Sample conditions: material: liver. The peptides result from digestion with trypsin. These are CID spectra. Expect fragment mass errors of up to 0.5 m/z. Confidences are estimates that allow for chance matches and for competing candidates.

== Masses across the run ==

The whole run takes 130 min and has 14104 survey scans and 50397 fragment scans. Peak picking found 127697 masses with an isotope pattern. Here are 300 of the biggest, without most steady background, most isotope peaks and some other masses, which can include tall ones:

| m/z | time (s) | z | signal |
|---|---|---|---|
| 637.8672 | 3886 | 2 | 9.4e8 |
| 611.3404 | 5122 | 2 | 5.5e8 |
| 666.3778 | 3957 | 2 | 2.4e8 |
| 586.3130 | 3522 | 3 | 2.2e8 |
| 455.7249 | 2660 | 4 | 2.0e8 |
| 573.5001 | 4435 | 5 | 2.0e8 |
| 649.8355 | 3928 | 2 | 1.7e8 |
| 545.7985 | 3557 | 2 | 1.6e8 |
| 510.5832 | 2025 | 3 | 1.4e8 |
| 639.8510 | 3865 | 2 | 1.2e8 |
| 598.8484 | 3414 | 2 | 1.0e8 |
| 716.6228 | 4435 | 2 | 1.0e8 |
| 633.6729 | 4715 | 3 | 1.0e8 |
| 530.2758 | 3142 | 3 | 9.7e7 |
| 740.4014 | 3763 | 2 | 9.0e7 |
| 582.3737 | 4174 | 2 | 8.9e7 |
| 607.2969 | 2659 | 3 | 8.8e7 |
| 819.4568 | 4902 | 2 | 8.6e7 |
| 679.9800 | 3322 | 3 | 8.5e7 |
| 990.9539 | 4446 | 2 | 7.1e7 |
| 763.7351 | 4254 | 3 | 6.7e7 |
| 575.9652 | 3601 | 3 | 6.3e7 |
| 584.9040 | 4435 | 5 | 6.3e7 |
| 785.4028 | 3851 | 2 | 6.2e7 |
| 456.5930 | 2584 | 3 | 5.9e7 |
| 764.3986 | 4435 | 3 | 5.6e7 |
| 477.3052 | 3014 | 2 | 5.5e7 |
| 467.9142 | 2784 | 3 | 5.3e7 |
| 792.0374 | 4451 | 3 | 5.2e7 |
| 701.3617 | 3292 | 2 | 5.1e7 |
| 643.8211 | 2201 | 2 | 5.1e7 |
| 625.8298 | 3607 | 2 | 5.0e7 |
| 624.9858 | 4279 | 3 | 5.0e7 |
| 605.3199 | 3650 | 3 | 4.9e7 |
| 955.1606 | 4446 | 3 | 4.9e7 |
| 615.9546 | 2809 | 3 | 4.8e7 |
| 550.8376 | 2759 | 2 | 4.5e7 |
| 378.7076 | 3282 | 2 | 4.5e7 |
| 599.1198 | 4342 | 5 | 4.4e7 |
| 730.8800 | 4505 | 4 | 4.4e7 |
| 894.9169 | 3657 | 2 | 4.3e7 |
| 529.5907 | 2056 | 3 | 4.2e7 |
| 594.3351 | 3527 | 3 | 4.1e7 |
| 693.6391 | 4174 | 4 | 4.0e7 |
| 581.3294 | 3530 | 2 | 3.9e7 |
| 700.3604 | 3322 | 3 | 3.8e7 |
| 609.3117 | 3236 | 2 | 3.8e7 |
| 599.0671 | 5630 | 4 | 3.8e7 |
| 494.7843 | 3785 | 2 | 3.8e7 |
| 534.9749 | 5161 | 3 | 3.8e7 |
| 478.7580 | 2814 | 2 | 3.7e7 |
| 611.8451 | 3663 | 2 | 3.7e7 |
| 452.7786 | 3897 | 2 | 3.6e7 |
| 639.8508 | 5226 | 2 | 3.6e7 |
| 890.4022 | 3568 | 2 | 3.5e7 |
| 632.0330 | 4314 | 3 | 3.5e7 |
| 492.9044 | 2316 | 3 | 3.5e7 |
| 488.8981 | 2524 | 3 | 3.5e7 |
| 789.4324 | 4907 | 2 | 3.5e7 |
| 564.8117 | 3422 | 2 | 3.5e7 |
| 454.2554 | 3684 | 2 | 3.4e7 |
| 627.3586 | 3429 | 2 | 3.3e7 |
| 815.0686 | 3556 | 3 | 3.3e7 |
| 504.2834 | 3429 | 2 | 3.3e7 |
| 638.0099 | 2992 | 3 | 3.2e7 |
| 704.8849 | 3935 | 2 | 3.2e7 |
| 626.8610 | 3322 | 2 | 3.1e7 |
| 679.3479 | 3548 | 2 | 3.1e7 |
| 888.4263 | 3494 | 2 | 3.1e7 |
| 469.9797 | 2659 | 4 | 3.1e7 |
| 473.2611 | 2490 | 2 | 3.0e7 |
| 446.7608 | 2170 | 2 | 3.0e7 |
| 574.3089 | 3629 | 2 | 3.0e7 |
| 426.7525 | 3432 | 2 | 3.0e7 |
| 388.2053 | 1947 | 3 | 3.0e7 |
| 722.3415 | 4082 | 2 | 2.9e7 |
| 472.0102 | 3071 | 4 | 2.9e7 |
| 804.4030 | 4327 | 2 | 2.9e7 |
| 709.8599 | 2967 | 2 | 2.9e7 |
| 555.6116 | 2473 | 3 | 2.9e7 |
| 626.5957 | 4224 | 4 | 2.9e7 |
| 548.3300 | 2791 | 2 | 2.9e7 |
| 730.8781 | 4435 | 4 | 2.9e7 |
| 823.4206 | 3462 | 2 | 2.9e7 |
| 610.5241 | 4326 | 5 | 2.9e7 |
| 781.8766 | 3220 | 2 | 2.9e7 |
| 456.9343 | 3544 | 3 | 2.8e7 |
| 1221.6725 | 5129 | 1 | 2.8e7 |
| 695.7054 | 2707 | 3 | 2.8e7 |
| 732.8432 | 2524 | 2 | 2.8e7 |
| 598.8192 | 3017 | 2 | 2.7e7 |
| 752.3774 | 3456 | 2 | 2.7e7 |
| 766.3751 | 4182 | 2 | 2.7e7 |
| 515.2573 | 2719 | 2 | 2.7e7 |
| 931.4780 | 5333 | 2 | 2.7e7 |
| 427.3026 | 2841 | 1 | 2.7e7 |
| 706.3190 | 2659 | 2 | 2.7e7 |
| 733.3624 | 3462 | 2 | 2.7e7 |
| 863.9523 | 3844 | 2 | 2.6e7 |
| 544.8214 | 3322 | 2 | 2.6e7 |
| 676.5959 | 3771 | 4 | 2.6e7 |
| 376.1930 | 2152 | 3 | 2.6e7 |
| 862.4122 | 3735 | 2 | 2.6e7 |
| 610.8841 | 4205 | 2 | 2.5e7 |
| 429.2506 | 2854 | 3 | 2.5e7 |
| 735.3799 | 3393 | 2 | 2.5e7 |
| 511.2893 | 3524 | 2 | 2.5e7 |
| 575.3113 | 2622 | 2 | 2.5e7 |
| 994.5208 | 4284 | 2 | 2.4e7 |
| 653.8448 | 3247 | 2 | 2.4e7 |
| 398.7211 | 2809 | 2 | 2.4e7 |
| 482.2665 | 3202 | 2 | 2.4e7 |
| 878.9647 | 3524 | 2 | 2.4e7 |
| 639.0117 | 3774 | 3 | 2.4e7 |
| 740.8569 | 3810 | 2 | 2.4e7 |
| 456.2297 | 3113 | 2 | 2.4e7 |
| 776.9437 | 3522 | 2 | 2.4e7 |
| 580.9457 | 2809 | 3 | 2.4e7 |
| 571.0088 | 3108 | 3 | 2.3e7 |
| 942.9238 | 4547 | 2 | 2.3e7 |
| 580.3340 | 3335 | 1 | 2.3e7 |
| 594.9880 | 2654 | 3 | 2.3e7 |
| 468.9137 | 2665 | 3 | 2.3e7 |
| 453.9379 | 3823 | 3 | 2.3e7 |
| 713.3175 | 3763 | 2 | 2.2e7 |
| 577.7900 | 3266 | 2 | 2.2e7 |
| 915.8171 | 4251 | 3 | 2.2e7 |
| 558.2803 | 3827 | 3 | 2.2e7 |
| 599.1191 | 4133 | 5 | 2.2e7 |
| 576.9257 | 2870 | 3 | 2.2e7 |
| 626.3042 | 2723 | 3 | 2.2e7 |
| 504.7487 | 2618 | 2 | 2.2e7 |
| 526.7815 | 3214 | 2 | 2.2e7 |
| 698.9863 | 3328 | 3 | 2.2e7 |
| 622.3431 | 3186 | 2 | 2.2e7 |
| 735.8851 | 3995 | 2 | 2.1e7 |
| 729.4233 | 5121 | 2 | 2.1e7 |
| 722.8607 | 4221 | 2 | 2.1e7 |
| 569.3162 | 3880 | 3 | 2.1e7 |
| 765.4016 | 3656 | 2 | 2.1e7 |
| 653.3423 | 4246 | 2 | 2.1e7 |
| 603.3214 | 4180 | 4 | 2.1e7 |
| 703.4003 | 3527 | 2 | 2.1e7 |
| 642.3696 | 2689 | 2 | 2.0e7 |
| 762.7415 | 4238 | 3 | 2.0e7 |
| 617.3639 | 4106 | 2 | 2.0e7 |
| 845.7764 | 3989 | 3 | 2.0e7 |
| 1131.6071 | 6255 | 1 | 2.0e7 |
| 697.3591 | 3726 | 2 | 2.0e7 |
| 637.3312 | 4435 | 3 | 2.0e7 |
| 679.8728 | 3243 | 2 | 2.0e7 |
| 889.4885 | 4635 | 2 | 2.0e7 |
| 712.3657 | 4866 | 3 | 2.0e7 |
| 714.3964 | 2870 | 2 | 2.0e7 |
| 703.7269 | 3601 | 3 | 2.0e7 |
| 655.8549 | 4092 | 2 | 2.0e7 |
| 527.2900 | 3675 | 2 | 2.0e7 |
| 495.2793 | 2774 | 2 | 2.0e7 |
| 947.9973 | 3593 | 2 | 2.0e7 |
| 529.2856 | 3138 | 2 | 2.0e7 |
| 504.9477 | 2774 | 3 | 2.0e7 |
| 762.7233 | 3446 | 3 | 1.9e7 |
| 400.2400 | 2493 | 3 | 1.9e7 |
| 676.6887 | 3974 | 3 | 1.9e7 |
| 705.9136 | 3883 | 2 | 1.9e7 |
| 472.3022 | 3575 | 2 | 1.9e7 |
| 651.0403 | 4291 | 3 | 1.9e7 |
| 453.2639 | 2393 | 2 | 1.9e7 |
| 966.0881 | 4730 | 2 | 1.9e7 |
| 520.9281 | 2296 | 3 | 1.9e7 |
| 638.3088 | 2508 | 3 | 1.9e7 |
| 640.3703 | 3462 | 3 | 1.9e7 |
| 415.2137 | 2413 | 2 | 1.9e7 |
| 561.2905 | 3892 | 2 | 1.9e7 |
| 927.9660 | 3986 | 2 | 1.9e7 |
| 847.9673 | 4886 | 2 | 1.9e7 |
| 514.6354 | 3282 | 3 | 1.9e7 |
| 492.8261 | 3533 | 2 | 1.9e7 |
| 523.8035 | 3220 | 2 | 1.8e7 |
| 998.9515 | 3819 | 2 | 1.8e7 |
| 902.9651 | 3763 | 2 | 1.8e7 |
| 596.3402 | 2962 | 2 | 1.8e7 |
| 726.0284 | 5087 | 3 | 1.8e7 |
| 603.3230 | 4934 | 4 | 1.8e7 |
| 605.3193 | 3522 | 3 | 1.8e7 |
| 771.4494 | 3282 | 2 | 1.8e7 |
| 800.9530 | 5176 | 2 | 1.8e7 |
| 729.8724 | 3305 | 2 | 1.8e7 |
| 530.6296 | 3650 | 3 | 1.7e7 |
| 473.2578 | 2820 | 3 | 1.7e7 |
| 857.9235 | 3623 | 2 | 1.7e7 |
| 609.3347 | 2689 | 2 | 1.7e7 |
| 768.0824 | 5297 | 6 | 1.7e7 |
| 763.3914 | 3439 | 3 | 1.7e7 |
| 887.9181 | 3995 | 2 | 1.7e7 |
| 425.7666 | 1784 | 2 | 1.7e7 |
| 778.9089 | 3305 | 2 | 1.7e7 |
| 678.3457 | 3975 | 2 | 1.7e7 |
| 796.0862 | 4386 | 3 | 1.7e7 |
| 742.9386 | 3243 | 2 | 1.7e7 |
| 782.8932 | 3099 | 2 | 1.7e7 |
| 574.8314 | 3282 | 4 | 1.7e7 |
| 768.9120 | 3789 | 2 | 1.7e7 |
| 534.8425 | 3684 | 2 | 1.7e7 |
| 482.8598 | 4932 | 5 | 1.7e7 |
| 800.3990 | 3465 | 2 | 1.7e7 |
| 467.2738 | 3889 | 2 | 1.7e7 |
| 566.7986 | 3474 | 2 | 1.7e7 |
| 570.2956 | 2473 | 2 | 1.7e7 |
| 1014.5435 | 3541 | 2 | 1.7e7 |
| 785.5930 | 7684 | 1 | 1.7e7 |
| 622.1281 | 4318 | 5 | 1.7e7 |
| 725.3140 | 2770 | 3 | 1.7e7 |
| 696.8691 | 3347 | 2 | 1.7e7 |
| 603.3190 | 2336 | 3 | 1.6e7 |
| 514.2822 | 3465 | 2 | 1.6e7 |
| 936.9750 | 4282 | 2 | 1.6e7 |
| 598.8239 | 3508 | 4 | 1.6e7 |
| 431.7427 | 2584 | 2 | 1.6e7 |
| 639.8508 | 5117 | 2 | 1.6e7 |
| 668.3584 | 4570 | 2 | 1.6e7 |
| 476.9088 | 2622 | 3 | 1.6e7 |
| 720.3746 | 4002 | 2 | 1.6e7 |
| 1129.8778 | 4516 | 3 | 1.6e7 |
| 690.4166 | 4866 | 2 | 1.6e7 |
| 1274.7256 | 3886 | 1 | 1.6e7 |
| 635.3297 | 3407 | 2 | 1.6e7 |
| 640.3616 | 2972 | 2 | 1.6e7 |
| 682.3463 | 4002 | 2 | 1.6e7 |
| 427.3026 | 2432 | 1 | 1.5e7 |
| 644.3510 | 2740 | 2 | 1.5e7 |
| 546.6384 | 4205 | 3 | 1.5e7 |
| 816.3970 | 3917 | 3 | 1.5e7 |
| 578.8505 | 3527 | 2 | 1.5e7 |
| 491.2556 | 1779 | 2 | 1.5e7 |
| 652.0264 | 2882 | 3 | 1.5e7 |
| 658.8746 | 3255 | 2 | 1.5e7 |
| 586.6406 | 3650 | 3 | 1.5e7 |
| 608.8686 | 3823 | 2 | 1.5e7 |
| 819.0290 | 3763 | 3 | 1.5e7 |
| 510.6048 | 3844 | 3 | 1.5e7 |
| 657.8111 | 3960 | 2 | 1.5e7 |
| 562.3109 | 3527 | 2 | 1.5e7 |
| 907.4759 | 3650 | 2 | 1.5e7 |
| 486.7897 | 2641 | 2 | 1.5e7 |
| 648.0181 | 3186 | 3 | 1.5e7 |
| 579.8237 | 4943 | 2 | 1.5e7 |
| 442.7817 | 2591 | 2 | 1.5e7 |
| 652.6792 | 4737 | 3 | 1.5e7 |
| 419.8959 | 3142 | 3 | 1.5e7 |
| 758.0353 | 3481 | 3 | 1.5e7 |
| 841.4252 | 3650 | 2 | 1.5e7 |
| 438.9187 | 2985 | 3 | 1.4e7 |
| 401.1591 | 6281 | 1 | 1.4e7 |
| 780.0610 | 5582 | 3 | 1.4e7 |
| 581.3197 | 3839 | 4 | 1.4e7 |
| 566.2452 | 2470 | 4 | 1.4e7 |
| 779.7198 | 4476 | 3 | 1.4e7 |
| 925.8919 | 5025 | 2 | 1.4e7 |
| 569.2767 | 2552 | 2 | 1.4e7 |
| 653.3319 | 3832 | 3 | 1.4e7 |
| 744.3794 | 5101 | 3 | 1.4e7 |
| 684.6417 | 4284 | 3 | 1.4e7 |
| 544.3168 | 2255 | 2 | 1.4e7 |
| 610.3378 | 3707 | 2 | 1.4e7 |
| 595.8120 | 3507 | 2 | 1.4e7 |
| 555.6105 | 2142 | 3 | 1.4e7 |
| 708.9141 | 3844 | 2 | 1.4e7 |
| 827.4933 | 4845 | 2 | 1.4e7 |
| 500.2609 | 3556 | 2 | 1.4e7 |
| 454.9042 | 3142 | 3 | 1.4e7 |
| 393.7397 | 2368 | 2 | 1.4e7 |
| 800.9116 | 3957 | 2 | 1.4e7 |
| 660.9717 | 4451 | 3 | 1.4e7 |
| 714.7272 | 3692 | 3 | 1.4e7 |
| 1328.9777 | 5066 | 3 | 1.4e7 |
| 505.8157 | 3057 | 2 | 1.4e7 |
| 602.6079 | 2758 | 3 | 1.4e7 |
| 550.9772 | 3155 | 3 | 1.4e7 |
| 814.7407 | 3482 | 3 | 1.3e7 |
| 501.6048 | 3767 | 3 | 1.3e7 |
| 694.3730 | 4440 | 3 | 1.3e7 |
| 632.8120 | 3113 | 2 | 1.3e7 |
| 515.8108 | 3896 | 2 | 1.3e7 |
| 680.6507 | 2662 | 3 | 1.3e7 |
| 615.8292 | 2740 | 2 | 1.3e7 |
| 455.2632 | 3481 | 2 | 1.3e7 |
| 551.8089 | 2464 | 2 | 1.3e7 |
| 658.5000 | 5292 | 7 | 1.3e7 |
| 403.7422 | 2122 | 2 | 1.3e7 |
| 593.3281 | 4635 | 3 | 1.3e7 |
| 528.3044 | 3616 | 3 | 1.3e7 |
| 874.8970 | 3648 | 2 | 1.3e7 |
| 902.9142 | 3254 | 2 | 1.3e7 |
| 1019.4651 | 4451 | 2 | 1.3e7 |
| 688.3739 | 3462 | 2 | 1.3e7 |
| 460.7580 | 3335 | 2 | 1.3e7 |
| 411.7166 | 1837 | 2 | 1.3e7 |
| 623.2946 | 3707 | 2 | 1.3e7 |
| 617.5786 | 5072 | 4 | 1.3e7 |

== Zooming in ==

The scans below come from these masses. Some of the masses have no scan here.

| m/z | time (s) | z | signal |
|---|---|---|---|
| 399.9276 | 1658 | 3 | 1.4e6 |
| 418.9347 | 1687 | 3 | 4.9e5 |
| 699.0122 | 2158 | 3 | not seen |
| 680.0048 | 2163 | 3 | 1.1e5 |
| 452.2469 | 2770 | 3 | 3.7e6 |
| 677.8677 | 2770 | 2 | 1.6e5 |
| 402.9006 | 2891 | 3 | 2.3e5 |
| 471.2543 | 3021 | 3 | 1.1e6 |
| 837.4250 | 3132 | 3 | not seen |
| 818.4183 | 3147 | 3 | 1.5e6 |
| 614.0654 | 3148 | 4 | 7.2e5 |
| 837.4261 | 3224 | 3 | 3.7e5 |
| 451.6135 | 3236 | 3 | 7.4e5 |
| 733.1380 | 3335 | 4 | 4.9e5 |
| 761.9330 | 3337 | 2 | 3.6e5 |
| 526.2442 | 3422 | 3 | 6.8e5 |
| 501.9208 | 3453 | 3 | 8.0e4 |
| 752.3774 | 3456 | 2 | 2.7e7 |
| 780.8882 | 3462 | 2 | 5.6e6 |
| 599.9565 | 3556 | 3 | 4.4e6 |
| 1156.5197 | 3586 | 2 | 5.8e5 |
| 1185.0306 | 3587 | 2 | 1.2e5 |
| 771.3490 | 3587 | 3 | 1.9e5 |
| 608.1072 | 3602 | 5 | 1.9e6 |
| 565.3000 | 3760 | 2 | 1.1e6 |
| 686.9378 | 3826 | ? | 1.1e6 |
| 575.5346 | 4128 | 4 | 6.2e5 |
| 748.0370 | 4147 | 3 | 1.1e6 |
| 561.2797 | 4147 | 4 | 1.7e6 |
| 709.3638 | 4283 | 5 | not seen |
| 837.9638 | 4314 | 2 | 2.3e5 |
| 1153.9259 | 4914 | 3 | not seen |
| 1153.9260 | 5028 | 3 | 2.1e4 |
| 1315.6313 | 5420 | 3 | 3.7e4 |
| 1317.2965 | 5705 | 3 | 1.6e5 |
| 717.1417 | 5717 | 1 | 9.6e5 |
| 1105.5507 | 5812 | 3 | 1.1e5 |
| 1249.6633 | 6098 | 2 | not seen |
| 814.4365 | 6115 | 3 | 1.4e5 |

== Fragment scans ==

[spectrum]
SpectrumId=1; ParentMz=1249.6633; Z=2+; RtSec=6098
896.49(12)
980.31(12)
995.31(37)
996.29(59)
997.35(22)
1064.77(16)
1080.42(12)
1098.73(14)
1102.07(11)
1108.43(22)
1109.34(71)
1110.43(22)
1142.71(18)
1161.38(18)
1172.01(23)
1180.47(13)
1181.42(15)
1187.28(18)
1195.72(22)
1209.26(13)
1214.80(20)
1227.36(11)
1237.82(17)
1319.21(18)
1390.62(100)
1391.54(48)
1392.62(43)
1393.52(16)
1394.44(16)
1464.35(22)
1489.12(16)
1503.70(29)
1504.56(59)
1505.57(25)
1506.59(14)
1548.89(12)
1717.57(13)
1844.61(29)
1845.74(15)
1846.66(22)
Marked peaks: b8 (896.49); y8 (980.31); b9 (995.31); a10 (1080.42); b10 (1108.43); y9 (1109.34); y9 isotope (1110.43); y10 (1180.47); y12 (1390.62); y12 isotope (1391.54); y13 (1503.70)
Candidates, best first:
1. [Carbamidomethyl]-VPTANLENVLPLAEDFTEILSR [40%]
2. none of these [60%]

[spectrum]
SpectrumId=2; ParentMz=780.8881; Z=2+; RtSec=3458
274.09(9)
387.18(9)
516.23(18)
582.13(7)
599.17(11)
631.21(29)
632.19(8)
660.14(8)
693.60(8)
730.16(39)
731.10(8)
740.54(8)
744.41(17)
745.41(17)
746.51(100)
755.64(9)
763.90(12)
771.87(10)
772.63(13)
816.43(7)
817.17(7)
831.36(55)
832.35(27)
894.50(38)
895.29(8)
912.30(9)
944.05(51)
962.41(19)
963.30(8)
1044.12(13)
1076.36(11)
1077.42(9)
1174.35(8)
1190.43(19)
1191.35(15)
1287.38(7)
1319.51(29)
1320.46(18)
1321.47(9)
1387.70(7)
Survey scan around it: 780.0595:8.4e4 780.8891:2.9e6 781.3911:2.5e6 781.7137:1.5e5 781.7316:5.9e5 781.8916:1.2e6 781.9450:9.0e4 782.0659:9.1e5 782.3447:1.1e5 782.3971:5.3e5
Marked peaks: y2 (274.09); y3 (387.18); y4 (516.23); b5-NH3 (582.13); b5 (599.17); y5 (631.21); y5 isotope (632.19); y11++ (660.14); b6 (730.16); b6 isotope (731.10); y6 (744.41); p-H2O++ (771.87); b7 (817.17); y7 (831.36); y7 isotope (832.35); b8-H2O (912.30); y8 (962.41); y8 isotope (963.30); y9 (1076.36); y9 isotope (1077.42); b10 (1174.35); y10 (1190.43); y10 isotope (1191.35); b11 (1287.38); y11 (1319.51); y11 isotope (1320.46)
Candidates, best first:
1. [Carbamidomethyl]-ALENNMSLDEIVR [55%]
2. none of these [45%]

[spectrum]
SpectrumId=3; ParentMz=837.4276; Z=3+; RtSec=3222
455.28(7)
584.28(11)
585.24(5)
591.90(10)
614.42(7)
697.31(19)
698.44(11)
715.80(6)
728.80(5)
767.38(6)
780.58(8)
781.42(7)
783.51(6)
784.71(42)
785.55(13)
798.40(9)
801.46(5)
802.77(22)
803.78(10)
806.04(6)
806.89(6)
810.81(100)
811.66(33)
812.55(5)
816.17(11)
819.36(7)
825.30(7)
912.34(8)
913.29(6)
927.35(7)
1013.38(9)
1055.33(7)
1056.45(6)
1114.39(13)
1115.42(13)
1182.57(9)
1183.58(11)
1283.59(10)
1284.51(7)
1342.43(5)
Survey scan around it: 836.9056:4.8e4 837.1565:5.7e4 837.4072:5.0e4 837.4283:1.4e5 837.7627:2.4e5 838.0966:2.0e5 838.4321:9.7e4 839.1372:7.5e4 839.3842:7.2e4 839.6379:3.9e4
Marked peaks: b3 (455.28); b4 (584.28); b4 isotope (585.24); y10++ (614.42); b5 (697.31); b5 isotope (698.44); b6 (798.40); y6 (825.30); y7 (912.34); y7 isotope (913.29); b7 (927.35); y8 (1013.38); b8 (1055.33); y9 (1114.39); b19++ (1182.57); b10 (1283.59); b10 isotope (1284.51); y11 (1342.43)
Candidates, best first:
1. [Carbamidomethyl]-RIQEITEQLDITTSEYEKEK [70%]
2. none of these [30%]

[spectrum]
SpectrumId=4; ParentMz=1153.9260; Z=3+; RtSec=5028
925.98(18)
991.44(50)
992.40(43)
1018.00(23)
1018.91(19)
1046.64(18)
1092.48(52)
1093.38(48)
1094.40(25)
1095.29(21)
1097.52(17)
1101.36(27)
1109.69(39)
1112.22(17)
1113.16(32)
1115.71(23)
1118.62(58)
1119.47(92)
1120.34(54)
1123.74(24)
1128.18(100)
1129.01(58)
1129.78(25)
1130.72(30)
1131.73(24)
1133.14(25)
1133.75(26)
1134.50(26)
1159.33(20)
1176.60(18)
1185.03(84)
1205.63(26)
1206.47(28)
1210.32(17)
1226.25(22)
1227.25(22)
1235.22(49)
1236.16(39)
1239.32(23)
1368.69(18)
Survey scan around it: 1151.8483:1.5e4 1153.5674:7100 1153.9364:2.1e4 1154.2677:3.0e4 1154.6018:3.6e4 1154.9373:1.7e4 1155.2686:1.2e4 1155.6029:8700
Marked peaks: y8 (991.44); b18++ (1018.00); b19++ (1046.64); y9 (1092.48); b20++ (1128.18); b21++ (1185.03); y10 (1205.63); b22++ (1235.22); y11 (1368.69)
Candidates, best first:
1. IN[Deamidated]SQRPFNAEPPPELLTEGYITPNPIFFTR [25%]
2. INSQRPFN[Deamidated]AEPPPELLTEGYITPNPIFFTR [20%]
3. INSQ[Deamidated]RPFNAEPPPELLTEGYITPNPIFFTR [5%]
4. none of these [50%]

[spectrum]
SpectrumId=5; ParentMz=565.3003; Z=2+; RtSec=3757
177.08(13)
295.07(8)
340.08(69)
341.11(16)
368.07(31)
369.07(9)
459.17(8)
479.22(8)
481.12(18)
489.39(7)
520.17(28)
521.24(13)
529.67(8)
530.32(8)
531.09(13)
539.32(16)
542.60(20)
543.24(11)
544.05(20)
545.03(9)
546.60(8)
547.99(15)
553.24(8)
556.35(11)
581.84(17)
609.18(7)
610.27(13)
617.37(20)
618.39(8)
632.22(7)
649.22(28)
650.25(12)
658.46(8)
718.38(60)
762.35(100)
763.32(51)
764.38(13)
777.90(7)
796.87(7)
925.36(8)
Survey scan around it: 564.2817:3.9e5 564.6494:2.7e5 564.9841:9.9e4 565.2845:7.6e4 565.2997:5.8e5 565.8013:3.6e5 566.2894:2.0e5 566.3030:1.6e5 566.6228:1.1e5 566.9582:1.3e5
Marked peaks: a1 (177.08); a2 (340.08); b2 (368.07); b2 isotope (369.07); b3 (481.12); y4 (520.17); y4 isotope (521.24); p-H2O++ (556.35); b4 (610.27); y5-NH3 (632.22); y5 (649.22); y5 isotope (650.25); y6 (762.35); y6 isotope (763.32); y7 (925.36)
Candidates, best first:
1. [Carbamidomethyl]-FYLEPYLK [85%]
2. none of these [15%]

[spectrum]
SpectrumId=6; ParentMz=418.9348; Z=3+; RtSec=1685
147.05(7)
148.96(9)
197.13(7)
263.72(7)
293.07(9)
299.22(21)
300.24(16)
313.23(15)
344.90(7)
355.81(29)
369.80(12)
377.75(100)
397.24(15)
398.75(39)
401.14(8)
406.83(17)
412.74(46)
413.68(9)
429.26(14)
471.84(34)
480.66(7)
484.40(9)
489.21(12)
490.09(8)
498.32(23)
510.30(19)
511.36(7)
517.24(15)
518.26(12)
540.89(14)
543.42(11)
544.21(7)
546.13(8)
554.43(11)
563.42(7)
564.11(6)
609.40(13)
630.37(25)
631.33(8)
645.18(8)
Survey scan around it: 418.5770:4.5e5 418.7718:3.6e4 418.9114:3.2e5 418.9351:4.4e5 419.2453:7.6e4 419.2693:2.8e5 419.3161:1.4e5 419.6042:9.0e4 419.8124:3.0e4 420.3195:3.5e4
Marked peaks: y1 (147.05); b4++ (263.72); b5++ (313.23); b6++ (369.80); b7++ (398.75); a3 (401.14); p-H2O+++ (412.74); b3 (429.26); b9++ or a4 (498.32); y5 (517.24); y6 (630.37); y6 isotope (631.33)
Candidates, best first:
1. [Carbamidomethyl]-RSKPVLGSIIK [60%]
2. RSK[Carbamidomethyl]PVLGSIIK [5%]
3. none of these [35%]

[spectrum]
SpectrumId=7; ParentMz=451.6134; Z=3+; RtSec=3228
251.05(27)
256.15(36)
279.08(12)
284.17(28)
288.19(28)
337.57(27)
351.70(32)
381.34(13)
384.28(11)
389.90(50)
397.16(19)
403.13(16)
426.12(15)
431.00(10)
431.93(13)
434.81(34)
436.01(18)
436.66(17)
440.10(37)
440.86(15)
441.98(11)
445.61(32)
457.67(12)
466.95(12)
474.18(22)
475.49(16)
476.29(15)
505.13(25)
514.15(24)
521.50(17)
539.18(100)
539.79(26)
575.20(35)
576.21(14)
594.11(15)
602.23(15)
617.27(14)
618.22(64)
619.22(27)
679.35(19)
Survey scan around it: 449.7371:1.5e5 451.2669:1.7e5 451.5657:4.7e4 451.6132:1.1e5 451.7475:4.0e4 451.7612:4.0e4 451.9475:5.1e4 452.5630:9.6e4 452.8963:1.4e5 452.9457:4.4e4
Marked peaks: y2 or y5++ (288.19); y6++ (337.57); b7++ (389.90); y3 (403.13); b8++ (440.10); p-H2O+++ (445.61); y4 (474.18); y5 (575.20); y5 isotope (576.21); b6 (679.35)
Candidates, best first:
1. [Carbamidomethyl]-LKLPAVVTADLR [35%]
2. none of these [65%]

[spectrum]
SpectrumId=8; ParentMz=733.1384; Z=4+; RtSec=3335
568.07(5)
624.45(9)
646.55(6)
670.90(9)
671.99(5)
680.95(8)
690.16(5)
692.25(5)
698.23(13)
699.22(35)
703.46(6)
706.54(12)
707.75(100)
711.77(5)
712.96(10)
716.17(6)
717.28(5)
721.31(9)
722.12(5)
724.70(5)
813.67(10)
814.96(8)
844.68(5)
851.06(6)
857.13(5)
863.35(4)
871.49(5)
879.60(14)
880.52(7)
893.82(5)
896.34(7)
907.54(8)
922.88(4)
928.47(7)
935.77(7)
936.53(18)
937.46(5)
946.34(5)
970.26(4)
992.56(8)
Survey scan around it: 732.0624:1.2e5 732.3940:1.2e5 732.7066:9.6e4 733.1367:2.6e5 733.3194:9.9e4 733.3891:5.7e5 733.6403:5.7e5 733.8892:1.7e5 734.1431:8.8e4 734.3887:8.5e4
Marked peaks: y15+++ (624.45); b6 (703.46); y20+++ (813.67); b20+++ (814.96); y7 (863.35); y14++ (879.60); b8 (946.34)
Candidates, best first:
1. YSLKPNDQILAEDKH[Carbamidomethyl]KELFDELVK [20%]
2. [Carbamidomethyl]-YSLKPNDQILAEDKHKELFDELVK [10%]
3. YSLKPNDQILAED[Carbamidomethyl]KHKELFDELVK [5%]
4. YSLKPNDQILAEDKHKE[Carbamidomethyl]LFDELVK [5%]
5. none of these [60%]

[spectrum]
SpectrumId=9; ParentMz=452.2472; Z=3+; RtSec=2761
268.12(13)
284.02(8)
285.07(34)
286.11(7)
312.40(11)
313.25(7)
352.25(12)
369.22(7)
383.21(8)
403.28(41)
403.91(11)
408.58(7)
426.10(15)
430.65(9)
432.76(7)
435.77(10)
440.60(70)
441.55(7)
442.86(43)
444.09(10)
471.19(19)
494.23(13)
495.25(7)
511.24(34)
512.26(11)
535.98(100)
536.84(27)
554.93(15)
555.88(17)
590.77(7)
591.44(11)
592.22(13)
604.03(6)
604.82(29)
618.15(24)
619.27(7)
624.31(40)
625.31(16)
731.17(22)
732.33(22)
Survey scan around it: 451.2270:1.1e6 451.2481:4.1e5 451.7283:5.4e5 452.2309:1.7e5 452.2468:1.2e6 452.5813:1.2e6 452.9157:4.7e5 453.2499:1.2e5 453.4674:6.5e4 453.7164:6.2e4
Marked peaks: b2 (285.07); y6++ (369.22); y3 (383.21); y10+++ (403.28); y7++ (442.86); b4 (471.19); y4-NH3 (494.23); y4 (511.24); y4 isotope (512.26); y9++ (535.98); b10++ or y10++ (604.82); b5 (618.15); b5 isotope (619.27); y5 (624.31); y5 isotope (625.31); b6 (731.17)
Candidates, best first:
1. FHADFLLQHVK [99%]

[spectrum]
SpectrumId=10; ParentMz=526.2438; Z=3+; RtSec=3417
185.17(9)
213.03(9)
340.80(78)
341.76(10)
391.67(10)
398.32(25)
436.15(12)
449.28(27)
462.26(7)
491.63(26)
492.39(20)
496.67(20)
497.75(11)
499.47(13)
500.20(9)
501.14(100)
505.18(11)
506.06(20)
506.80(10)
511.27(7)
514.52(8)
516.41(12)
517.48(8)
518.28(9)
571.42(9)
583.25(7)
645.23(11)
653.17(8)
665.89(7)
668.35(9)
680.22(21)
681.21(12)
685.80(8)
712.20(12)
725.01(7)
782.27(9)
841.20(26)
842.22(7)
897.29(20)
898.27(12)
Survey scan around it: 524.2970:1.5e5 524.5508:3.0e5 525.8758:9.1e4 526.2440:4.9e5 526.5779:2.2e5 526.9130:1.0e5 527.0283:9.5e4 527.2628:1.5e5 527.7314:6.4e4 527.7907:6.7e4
Marked peaks: y5++ (340.80); b5++ (391.67); y6++ (398.32); y3 (436.15); b6++ (449.28); a3 (462.26); b8++ (571.42); y4 (583.25); b9++ (645.23); b4 (653.17); y5 (680.22); y5 isotope (681.21); b5 (782.27); b6 (897.29); b6 isotope (898.27)
Candidates, best first:
1. [Carbamidomethyl]-RFEYEDPFFNR [50%]
2. RFE[Carbamidomethyl]YEDPFFNR [10%]
3. none of these [40%]

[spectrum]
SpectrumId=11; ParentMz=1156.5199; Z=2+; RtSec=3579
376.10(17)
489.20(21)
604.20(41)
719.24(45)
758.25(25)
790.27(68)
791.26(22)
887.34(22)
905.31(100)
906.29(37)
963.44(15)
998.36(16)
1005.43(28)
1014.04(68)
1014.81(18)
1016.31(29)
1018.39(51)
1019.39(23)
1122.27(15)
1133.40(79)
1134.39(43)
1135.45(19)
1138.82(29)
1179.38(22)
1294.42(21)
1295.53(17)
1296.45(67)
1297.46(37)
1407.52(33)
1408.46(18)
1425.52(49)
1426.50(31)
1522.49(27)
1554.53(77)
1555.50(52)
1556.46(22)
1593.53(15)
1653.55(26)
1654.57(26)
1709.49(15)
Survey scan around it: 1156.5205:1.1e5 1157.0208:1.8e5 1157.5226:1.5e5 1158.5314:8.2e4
Marked peaks: y3 (376.10); y4 (489.20); y5 (604.20); y6 (719.24); b7 (758.25); y7 (790.27); y7 isotope (791.26); b8 (887.34); y8 (905.31); y8 isotope (906.29); y17++ (963.44); b9-H2O (998.36); y18++ (1014.04); b9 (1016.31); y9 (1018.39); y9 isotope (1019.39); y10 (1133.40); y10 isotope (1134.39); b10 (1179.38); b11 (1294.42); b11 isotope (1295.53); y11 (1296.45); y11 isotope (1297.46); b12 (1407.52); y12 (1425.52); y12 isotope (1426.50); b13 (1522.49); y13 (1554.53); y13 isotope (1555.50); b14 (1593.53); y14 (1653.55); y14 isotope (1654.57)
Candidates, best first:
1. VWTSGQVEEYDLDADDINSR [99%]

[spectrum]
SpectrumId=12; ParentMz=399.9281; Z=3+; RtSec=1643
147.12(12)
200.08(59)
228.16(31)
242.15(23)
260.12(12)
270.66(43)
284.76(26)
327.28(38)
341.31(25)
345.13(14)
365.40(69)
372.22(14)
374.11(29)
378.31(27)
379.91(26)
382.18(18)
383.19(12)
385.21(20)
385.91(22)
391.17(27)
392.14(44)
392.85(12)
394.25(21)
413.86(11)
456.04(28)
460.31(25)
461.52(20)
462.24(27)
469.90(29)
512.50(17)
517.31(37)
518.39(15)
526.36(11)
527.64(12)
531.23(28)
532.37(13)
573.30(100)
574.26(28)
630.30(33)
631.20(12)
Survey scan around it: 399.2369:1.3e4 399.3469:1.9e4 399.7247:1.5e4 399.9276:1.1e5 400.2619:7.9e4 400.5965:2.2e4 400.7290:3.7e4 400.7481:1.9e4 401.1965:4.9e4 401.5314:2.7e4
Marked peaks: y1 (147.12); b6+++ (228.16); y2-H2O (242.15); y2 (260.12); b5++ (284.76); b6++ (341.31); y7++ (365.40); b3 (372.22); p-H2O+++ (394.25); y4 (460.31); b9++ (469.90); y5 (517.31); y5 isotope (518.39); b10++ (526.36); y6 (630.30); y6 isotope (631.20)
Candidates, best first:
1. RSKPVLGSIIK [99%]

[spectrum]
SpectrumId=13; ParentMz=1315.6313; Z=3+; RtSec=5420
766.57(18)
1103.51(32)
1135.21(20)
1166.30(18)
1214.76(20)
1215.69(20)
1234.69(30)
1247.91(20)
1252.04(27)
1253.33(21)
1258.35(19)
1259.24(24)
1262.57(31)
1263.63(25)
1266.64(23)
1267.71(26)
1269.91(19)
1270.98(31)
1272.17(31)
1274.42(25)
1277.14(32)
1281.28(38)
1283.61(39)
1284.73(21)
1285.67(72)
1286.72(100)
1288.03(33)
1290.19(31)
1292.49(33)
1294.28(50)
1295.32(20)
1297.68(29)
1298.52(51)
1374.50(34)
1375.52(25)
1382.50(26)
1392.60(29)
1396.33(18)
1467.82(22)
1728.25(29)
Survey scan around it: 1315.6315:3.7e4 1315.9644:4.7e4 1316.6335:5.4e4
Marked peaks: no assignments
Candidates, best first: no confident match

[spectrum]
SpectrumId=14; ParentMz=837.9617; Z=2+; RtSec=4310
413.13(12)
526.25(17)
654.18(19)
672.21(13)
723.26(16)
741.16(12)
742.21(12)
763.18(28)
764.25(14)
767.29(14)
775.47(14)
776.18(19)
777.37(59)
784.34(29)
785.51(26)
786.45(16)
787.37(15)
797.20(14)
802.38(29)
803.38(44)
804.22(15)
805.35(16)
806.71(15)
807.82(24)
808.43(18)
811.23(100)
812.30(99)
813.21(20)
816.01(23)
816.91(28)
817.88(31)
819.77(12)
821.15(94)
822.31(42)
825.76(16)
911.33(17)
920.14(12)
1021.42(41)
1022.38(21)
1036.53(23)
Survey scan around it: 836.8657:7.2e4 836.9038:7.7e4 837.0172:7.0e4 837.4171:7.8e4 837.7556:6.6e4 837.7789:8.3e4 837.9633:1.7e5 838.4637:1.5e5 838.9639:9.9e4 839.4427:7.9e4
Marked peaks: b3 (413.13); b4 (526.25); b5 (654.18); b6-H2O (723.26); b6 (741.16); y6 (764.25); y7 (821.15); y7 isotope (822.31); b8 (911.33); y9 (1021.42); y9 isotope (1022.38)
Candidates, best first:
1. [Carbamidomethyl]-LLELQSIGTNNFLR [40%]
2. none of these [60%]

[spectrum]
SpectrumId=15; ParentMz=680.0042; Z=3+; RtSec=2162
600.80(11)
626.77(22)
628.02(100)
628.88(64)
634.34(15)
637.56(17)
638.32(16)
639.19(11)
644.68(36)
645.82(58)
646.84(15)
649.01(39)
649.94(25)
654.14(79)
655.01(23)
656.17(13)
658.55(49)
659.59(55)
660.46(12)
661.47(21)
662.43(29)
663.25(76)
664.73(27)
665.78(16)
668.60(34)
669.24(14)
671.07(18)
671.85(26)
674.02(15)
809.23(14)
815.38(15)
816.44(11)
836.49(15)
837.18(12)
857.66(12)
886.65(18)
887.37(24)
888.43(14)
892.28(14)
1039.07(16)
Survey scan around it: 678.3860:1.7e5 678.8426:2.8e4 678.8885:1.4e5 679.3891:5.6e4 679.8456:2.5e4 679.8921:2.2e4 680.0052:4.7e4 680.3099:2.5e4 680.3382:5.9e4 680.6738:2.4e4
Marked peaks: b12++ (669.24); y7 (815.38); y15++ (836.49)
Candidates, best first:
1. HQTVLDNTEGKNPAEWAK [60%]
2. none of these [40%]

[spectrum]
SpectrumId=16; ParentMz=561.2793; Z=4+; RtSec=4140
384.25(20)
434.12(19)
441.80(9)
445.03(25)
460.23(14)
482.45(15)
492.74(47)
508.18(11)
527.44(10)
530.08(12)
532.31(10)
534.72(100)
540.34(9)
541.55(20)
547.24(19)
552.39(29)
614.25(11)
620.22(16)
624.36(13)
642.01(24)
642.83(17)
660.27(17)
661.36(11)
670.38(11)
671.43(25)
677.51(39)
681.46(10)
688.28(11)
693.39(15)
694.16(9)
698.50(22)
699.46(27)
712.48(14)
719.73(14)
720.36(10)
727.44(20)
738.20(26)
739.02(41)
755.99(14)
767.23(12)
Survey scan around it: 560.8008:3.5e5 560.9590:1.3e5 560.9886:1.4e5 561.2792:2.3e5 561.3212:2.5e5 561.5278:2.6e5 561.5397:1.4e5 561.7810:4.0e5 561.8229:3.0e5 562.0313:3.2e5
Marked peaks: y4 (460.23); b13+++ (492.74); y5 (620.22); b11++ (624.36); y17+++ (677.51); b7 or b13++ (738.20); y6 (767.23)
Candidates, best first:
1. LVVSDHSHEGWLDFC[Carbamidomethyl]SLIK [99%]

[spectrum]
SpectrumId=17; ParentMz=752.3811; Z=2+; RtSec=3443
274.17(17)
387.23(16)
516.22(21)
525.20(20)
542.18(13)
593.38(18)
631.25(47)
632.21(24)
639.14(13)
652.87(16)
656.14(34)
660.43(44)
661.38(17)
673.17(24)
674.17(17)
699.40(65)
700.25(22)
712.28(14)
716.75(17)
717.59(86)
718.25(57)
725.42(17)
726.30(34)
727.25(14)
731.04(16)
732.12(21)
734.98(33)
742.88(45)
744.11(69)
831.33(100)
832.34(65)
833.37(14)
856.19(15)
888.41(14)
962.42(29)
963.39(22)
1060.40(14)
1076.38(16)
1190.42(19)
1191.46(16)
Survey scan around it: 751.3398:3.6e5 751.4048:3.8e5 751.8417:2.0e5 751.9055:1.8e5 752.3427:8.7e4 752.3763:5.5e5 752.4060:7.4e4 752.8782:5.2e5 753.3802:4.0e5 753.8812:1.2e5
Marked peaks: y2 (274.17); y3 (387.23); y4 (516.22); b5-NH3 (525.20); b5 (542.18); y5 (631.25); y5 isotope (632.21); b6-NH3 (656.14); y11++ (660.43); b6 (673.17); y12++ (716.75); p-H2O++ (742.88); y7 (831.33); y7 isotope (832.34); b8-NH3 (856.19); y8 (962.42); y8 isotope (963.39); y9 (1076.38); y10 (1190.42); y10 isotope (1191.46)
Candidates, best first:
1. ALENNMSLDEIVR [99%]

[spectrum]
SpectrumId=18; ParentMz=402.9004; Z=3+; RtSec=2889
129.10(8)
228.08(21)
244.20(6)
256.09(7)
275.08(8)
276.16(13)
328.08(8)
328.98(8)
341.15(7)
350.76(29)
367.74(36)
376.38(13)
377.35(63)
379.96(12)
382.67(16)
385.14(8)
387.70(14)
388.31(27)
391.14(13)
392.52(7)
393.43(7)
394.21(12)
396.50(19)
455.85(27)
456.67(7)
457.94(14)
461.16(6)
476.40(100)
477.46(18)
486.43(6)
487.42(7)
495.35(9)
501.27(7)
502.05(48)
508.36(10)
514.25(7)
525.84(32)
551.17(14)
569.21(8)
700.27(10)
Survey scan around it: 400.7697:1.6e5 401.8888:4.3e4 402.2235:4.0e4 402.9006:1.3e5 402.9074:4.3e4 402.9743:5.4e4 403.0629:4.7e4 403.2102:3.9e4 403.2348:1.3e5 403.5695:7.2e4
Marked peaks: a1 or y1-H2O (129.10); a2 (228.08); y4++ (244.20); b2 (256.09); y2 (275.08); b3-H2O (385.14); b8-H2O++ (457.94); y8++ (476.40); y4 (487.42); y9++ (525.84)
Candidates, best first:
1. [Carbamidomethyl]-VVFIFGPDKK [30%]
2. none of these [70%]

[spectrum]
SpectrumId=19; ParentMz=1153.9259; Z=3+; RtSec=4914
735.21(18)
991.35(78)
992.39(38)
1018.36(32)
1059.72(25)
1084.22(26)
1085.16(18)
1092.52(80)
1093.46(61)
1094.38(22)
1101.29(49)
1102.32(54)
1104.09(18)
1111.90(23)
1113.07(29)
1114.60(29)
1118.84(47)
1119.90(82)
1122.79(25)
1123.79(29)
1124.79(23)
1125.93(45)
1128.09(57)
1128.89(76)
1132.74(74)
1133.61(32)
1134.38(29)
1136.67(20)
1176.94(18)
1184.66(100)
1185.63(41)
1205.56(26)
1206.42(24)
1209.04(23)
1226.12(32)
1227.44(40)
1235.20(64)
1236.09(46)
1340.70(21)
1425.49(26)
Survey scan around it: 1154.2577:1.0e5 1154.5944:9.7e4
Marked peaks: y8 (991.35); y8 isotope (992.39); b18++ (1018.36); y9 (1092.52); y9 isotope (1093.46); b20++ (1128.09); b21++ (1184.66); y10 (1205.56); y10 isotope (1206.42); b22++ (1235.20); b24++ (1340.70); y12 (1425.49)
Candidates, best first:
1. IN[Deamidated]SQRPFNAEPPPELLTEGYITPNPIFFTR [20%]
2. INSQRPFN[Deamidated]AEPPPELLTEGYITPNPIFFTR [15%]
3. INSQ[Deamidated]RPFNAEPPPELLTEGYITPNPIFFTR [5%]
4. none of these [60%]

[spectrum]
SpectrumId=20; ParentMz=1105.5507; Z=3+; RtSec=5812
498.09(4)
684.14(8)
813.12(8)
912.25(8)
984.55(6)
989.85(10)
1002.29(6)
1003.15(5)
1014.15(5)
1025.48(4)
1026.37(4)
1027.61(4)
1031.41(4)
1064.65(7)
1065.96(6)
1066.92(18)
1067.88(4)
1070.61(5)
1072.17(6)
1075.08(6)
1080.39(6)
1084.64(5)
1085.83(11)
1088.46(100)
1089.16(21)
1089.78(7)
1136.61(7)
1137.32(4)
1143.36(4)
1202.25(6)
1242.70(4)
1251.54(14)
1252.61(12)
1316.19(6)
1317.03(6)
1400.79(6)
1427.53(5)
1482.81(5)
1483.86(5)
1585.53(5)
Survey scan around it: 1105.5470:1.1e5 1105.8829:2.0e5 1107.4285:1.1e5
Marked peaks: y4 (498.09); y6 (684.14); y7 (813.12); y8 (912.25); b10 (1002.29); b10 isotope (1003.15); y9 (1025.48); b21++ (1066.92); b11-NH3 (1072.17); b11 (1089.16); b12-NH3 (1143.36); b25++ (1251.54); b26++ (1316.19); b29++ (1482.81)
Candidates, best first:
1. [Acetyl]-SSGAGWQSQASAKPVFTEAQASALVESVFGFK [90%]

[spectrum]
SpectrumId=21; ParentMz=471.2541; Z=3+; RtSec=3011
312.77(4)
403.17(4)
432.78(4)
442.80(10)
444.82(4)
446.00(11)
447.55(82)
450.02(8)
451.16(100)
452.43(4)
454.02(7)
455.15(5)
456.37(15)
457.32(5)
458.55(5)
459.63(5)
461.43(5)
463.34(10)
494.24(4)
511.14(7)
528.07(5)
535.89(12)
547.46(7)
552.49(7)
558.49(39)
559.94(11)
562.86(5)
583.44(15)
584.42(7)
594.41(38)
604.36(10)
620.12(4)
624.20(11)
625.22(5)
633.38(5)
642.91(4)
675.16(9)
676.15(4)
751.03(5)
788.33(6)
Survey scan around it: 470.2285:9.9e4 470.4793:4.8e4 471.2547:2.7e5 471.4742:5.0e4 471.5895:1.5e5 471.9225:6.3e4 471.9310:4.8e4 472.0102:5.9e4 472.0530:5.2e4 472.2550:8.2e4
Against scan 9, this peptide measures about 57.02 Da heavier. Recurring here: that scan's y4, y5, y7++ and y9++. Moved by the same mass: scan 9's b4 to 528.07, b5 to 675.16, b6 to 788.33.
Marked peaks: y5++ (312.77); y7++ (442.80); b7++ (451.16); y4 (511.14); b4 (528.07); y9++ (535.89); b9++ (583.44); y10++ (604.36); y5 (624.20); y5 isotope (625.22); b10++ (633.38); b5 (675.16); b5 isotope (676.15); b6 (788.33)
Candidates, best first:
1. [Carbamidomethyl]-FHADFLLQHVK [85%]
2. none of these [15%]

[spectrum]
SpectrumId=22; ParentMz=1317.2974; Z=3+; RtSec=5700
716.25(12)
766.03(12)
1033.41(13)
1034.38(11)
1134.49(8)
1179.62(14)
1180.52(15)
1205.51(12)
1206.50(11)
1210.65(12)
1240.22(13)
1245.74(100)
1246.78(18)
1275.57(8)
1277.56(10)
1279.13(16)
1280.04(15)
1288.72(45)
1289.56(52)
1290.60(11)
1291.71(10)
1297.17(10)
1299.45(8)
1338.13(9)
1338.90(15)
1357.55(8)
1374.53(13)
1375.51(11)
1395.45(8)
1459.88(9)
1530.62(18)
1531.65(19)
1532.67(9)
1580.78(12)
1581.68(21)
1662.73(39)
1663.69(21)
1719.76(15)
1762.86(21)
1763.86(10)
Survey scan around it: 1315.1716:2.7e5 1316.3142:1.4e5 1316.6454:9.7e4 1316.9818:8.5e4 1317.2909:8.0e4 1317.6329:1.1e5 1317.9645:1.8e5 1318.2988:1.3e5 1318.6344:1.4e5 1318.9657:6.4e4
Marked peaks: y6 (716.25); y14++ (766.03); y9 (1033.41); y9 isotope (1034.38); y10 (1134.49); y21++ (1179.62); y11 (1205.51); y11 isotope (1206.50); b21++ (1210.65); b11 (1275.57); y23++ (1288.72); y24++ (1338.13); b12-NH3 (1357.55); b12 (1374.53); b12 isotope (1375.51); y14 (1530.62); y14 isotope (1531.65); y28++ (1580.78); y29++ (1662.73)
Candidates, best first:
1. ESPLSLYNEELVSMNVQGDYEPIDATGFININSLR and a sodium ion in place of a proton (+21.982 Da), position not fixed by the fragments [40%]
2. none of these [60%]

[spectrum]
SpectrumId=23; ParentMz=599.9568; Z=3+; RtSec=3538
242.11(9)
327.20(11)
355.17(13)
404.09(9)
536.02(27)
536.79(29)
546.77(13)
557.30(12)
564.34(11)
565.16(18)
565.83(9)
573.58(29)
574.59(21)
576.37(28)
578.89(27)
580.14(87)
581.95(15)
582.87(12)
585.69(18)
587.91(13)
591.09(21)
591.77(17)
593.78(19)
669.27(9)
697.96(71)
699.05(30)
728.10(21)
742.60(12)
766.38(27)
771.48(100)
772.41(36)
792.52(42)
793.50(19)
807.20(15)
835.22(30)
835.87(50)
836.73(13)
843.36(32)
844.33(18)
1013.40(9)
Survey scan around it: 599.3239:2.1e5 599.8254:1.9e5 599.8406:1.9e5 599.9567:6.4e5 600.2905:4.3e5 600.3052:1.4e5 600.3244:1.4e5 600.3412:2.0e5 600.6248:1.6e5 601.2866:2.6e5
Marked peaks: no assignments
Candidates, best first: unassigned

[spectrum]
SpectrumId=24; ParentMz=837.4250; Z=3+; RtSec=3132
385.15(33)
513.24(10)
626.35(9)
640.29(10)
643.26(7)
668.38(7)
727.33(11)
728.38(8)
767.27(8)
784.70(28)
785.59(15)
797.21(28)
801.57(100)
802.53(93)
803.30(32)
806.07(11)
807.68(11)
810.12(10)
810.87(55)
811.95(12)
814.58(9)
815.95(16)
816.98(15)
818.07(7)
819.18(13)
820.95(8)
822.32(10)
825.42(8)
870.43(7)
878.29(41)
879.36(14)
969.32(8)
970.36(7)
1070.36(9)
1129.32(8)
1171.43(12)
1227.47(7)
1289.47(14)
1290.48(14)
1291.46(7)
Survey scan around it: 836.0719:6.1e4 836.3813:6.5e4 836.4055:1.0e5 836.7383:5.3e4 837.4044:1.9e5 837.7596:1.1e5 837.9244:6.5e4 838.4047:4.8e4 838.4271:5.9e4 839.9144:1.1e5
Marked peaks: b5 (640.29); y10++ (643.26); b14-H2O++ (806.07); y13++ (820.95); b7 (870.43); y7 (969.32); y8 (1070.36); y9 (1171.43)
Candidates, best first:
1. RIQEITEQLDITTSEYE[Carbamidomethyl]KEK [10%]
2. RIQEITEQLDITTSEYEKE[Carbamidomethyl]K [10%]
3. RIQEITEQLDITTSEYEK[Carbamidomethyl]EK [10%]
4. none of these [70%]

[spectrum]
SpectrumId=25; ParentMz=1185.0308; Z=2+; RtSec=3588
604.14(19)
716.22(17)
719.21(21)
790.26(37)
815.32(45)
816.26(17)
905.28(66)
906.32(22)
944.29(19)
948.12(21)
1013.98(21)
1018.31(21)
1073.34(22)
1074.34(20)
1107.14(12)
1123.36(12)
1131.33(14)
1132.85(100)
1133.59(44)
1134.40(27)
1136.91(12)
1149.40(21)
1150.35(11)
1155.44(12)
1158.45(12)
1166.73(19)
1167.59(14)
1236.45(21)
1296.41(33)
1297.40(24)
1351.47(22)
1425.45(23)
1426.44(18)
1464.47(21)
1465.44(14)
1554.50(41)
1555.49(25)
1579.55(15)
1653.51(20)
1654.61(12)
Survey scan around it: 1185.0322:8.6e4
Compared with scan 11, the neutral mass is about 57.02 Da heavier. Shared peaks include scan 11's y8, y9, y10, y11, y12, y13, y14 and y18++. Shifted by that mass: that scan's b7 to 815.32, b8 to 944.29, b9 to 1073.34, b10 to 1236.45, b11 to 1351.47.
Marked peaks: y5 (604.14); b6 (716.22); y6 (719.21); y7 (790.26); b7 (815.32); b7 isotope (816.26); y8 (905.28); y8 isotope (906.32); b8 (944.29); y18++ (1013.98); y9 (1018.31); b9 (1073.34); y19++ (1107.14); y10 (1133.59); y10 isotope (1134.40); b10 (1236.45); y11 (1296.41); y11 isotope (1297.40); b11 (1351.47); y12 (1425.45); y12 isotope (1426.44); b12 (1464.47); b12 isotope (1465.44); y13 (1554.50); y13 isotope (1555.49); b13 (1579.55); y14 (1653.51); y14 isotope (1654.61)
Candidates, best first:
1. [Carbamidomethyl]-VWTSGQVEEYDLDADDINSR [90%]

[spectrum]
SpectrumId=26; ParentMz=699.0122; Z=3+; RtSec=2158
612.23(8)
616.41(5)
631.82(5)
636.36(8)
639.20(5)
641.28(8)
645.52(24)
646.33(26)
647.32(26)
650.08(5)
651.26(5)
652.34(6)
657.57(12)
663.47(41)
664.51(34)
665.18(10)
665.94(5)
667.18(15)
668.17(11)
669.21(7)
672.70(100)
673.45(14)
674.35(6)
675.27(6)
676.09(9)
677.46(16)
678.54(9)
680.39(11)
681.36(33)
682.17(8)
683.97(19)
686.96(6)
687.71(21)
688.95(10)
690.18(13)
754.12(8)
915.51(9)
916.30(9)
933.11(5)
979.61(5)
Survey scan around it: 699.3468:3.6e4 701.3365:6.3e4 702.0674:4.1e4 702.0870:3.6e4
Marked peaks: no assignments
Candidates, best first: unknown

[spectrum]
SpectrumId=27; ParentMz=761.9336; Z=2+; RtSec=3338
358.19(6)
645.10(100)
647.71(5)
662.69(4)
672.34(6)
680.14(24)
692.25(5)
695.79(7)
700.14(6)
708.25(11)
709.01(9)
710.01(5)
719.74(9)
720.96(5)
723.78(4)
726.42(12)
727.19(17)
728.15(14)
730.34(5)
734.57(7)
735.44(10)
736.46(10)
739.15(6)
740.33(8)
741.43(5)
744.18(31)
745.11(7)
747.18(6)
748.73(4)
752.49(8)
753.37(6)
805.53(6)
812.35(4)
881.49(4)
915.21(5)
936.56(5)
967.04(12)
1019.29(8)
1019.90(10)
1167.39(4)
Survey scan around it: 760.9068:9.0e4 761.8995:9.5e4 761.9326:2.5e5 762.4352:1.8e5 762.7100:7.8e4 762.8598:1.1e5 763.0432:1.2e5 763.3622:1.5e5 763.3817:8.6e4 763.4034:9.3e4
Marked peaks: b6 (672.34); y7-NH3 (735.44); y7 (752.49)
Candidates, best first:
1. [Carbamidomethyl]-LSSLDVVHAALVNK [35%]
2. none of these [65%]

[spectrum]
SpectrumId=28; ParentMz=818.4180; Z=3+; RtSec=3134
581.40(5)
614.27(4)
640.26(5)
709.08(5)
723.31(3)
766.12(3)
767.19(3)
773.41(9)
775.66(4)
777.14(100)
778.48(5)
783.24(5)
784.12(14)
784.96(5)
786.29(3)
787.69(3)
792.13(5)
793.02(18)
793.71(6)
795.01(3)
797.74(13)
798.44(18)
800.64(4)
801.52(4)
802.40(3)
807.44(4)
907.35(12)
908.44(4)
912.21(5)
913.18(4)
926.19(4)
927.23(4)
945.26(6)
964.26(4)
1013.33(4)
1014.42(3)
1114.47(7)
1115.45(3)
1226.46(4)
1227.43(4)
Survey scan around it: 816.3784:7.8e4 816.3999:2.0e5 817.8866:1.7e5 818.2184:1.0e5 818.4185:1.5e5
Marked peaks: b5 (640.26); b6-H2O (723.31); y13-NH3++ (784.12); y15++ (907.35); y7 (912.21); y8 (1013.33); y8 isotope (1014.42); y9 (1114.47); y9 isotope (1115.45); b10 (1226.46); y10 (1227.43)
Candidates, best first:
1. RIQEITEQLDITTSEYEKEK [90%]

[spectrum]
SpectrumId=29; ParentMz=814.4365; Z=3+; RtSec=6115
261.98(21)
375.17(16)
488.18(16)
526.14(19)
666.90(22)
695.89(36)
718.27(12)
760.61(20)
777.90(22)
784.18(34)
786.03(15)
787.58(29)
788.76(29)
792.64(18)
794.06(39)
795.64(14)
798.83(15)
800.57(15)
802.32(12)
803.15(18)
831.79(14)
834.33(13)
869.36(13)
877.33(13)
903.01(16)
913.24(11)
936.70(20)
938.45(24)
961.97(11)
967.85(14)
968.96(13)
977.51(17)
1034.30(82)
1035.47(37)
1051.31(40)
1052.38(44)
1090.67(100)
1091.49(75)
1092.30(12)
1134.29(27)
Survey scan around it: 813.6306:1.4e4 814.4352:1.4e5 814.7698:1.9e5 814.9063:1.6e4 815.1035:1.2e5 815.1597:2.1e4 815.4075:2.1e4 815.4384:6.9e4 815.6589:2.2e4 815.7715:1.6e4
Marked peaks: y2 (261.98); y3 (375.17); y4 (488.18); b13++ (666.90); y12++ (695.89); y6 (718.27); y14++ (802.32); b17++ (913.24); b9 (938.45); b18++ (977.51); b19++ (1034.30); b10 (1051.31); b20++ (1090.67); b21++ (1134.29)
Candidates, best first:
1. VPTANLENVLPLAEDFTEILSR [90%]

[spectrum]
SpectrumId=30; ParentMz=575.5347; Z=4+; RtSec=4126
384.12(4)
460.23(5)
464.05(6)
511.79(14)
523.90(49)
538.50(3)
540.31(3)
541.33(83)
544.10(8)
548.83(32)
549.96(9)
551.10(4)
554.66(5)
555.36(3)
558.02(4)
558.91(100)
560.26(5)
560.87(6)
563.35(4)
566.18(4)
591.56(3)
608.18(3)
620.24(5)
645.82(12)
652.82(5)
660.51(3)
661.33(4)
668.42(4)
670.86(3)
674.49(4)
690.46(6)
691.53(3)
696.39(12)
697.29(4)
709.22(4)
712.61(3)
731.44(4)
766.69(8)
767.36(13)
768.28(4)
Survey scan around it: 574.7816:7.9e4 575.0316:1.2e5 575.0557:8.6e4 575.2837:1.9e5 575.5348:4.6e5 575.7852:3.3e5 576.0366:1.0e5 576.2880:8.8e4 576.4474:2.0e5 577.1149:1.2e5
Relative to scan 16, the neutral mass is about 57.02 Da heavier. The peaks in common include scan 16's y4, y5 and y6. Shifted by that mass, divided by the ion's charge: scan 16's b13+++ to 511.79.
Marked peaks: y4 (460.23); b13+++ (511.79); y5 (620.24); y6 (767.36); y6 isotope (768.28)
Candidates, best first:
1. [Carbamidomethyl]-LVVSDHSHEGWLDFC[Carbamidomethyl]SLIK [50%]
2. LVVSDH[Carbamidomethyl]SHEGWLDFC[Carbamidomethyl]SLIK [10%]
3. LVVSDHSH[Carbamidomethyl]EGWLDFC[Carbamidomethyl]SLIK [5%]
4. none of these [35%]

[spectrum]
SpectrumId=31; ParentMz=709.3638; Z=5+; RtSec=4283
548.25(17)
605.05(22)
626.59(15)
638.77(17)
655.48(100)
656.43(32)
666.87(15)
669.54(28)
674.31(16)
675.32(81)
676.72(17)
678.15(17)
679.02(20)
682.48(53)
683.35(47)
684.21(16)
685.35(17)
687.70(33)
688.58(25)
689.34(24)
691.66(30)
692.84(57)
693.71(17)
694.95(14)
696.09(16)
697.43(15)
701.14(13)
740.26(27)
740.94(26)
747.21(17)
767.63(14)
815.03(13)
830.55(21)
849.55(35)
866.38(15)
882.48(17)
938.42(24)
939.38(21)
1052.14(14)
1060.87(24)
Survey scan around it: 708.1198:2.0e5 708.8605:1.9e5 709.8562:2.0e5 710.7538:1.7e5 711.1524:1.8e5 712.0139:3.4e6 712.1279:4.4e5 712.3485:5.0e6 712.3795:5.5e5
Marked peaks: y10++ (605.05); y11++ (655.48); b12++ (685.35); b19-H2O++ (1052.14); b19++ (1060.87)
Candidates, best first:
1. FAHTNIESLVKEYDDN[Deamidated]GEGITIFRPLHLANK [55%]
2. FAHTN[Deamidated]IESLVKEYDDNGEGITIFRPLHLANK [20%]
3. none of these [25%]

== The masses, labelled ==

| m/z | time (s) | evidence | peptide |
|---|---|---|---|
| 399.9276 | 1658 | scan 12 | RSKPVLGSIIK |
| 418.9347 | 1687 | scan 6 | [Carbamidomethyl]-RSKPVLGSIIK (uncertain) |
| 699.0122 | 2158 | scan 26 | unlabelled |
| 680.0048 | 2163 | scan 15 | HQTVLDNTEGKNPAEWAK (uncertain) |
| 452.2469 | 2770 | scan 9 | FHADFLLQHVK |
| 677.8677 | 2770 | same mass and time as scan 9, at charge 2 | FHADFLLQHVK |
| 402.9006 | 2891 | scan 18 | [Carbamidomethyl]-VVFIFGPDKK (only a guess) |
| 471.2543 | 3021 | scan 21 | [Carbamidomethyl]-FHADFLLQHVK |
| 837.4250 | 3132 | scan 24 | RIQEITEQLDITTSEYE[Carbamidomethyl]KEK (only a guess) |
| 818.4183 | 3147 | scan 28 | RIQEITEQLDITTSEYEKEK |
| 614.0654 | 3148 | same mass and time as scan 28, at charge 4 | RIQEITEQLDITTSEYEKEK |
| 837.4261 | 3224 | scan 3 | [Carbamidomethyl]-RIQEITEQLDITTSEYEKEK (uncertain) |
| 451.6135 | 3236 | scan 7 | [Carbamidomethyl]-LKLPAVVTADLR (only a guess) |
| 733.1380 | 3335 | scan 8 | YSLKPNDQILAEDKH[Carbamidomethyl]KELFDELVK (only a guess) |
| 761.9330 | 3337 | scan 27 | [Carbamidomethyl]-LSSLDVVHAALVNK (only a guess) |
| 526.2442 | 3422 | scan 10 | [Carbamidomethyl]-RFEYEDPFFNR (uncertain) |
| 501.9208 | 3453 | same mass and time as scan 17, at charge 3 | ALENNMSLDEIVR |
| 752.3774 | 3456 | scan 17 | ALENNMSLDEIVR |
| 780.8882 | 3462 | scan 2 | [Carbamidomethyl]-ALENNMSLDEIVR (uncertain) |
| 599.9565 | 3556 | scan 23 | unlabelled |
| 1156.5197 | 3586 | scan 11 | VWTSGQVEEYDLDADDINSR |
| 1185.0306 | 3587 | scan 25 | [Carbamidomethyl]-VWTSGQVEEYDLDADDINSR |
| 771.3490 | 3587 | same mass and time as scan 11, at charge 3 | VWTSGQVEEYDLDADDINSR |
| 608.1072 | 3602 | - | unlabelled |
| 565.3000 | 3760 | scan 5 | [Carbamidomethyl]-FYLEPYLK |
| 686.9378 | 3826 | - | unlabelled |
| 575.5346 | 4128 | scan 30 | [Carbamidomethyl]-LVVSDHSHEGWLDFC[Carbamidomethyl]SLIK (uncertain) |
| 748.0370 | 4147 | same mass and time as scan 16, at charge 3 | LVVSDHSHEGWLDFC[Carbamidomethyl]SLIK |
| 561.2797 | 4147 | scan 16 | LVVSDHSHEGWLDFC[Carbamidomethyl]SLIK |
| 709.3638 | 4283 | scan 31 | FAHTNIESLVKEYDDN[Deamidated]GEGITIFRPLHLANK (uncertain) |
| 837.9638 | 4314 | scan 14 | [Carbamidomethyl]-LLELQSIGTNNFLR (only a guess) |
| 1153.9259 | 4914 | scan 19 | IN[Deamidated]SQRPFNAEPPPELLTEGYITPNPIFFTR (only a guess) |
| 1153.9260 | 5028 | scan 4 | IN[Deamidated]SQRPFNAEPPPELLTEGYITPNPIFFTR (only a guess) |
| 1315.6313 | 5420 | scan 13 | unlabelled |
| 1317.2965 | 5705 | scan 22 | ESPLSLYNEELVSMNVQGDYEPIDATGFININSLR + a sodium ion in place of a proton (+21.982 Da) (site open) (only a guess) |
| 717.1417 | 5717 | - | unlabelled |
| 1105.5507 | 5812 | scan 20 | [Acetyl]-SSGAGWQSQASAKPVFTEAQASALVESVFGFK |
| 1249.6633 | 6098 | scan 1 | [Carbamidomethyl]-VPTANLENVLPLAEDFTEILSR (only a guess) |
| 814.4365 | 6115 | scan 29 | VPTANLENVLPLAEDFTEILSR |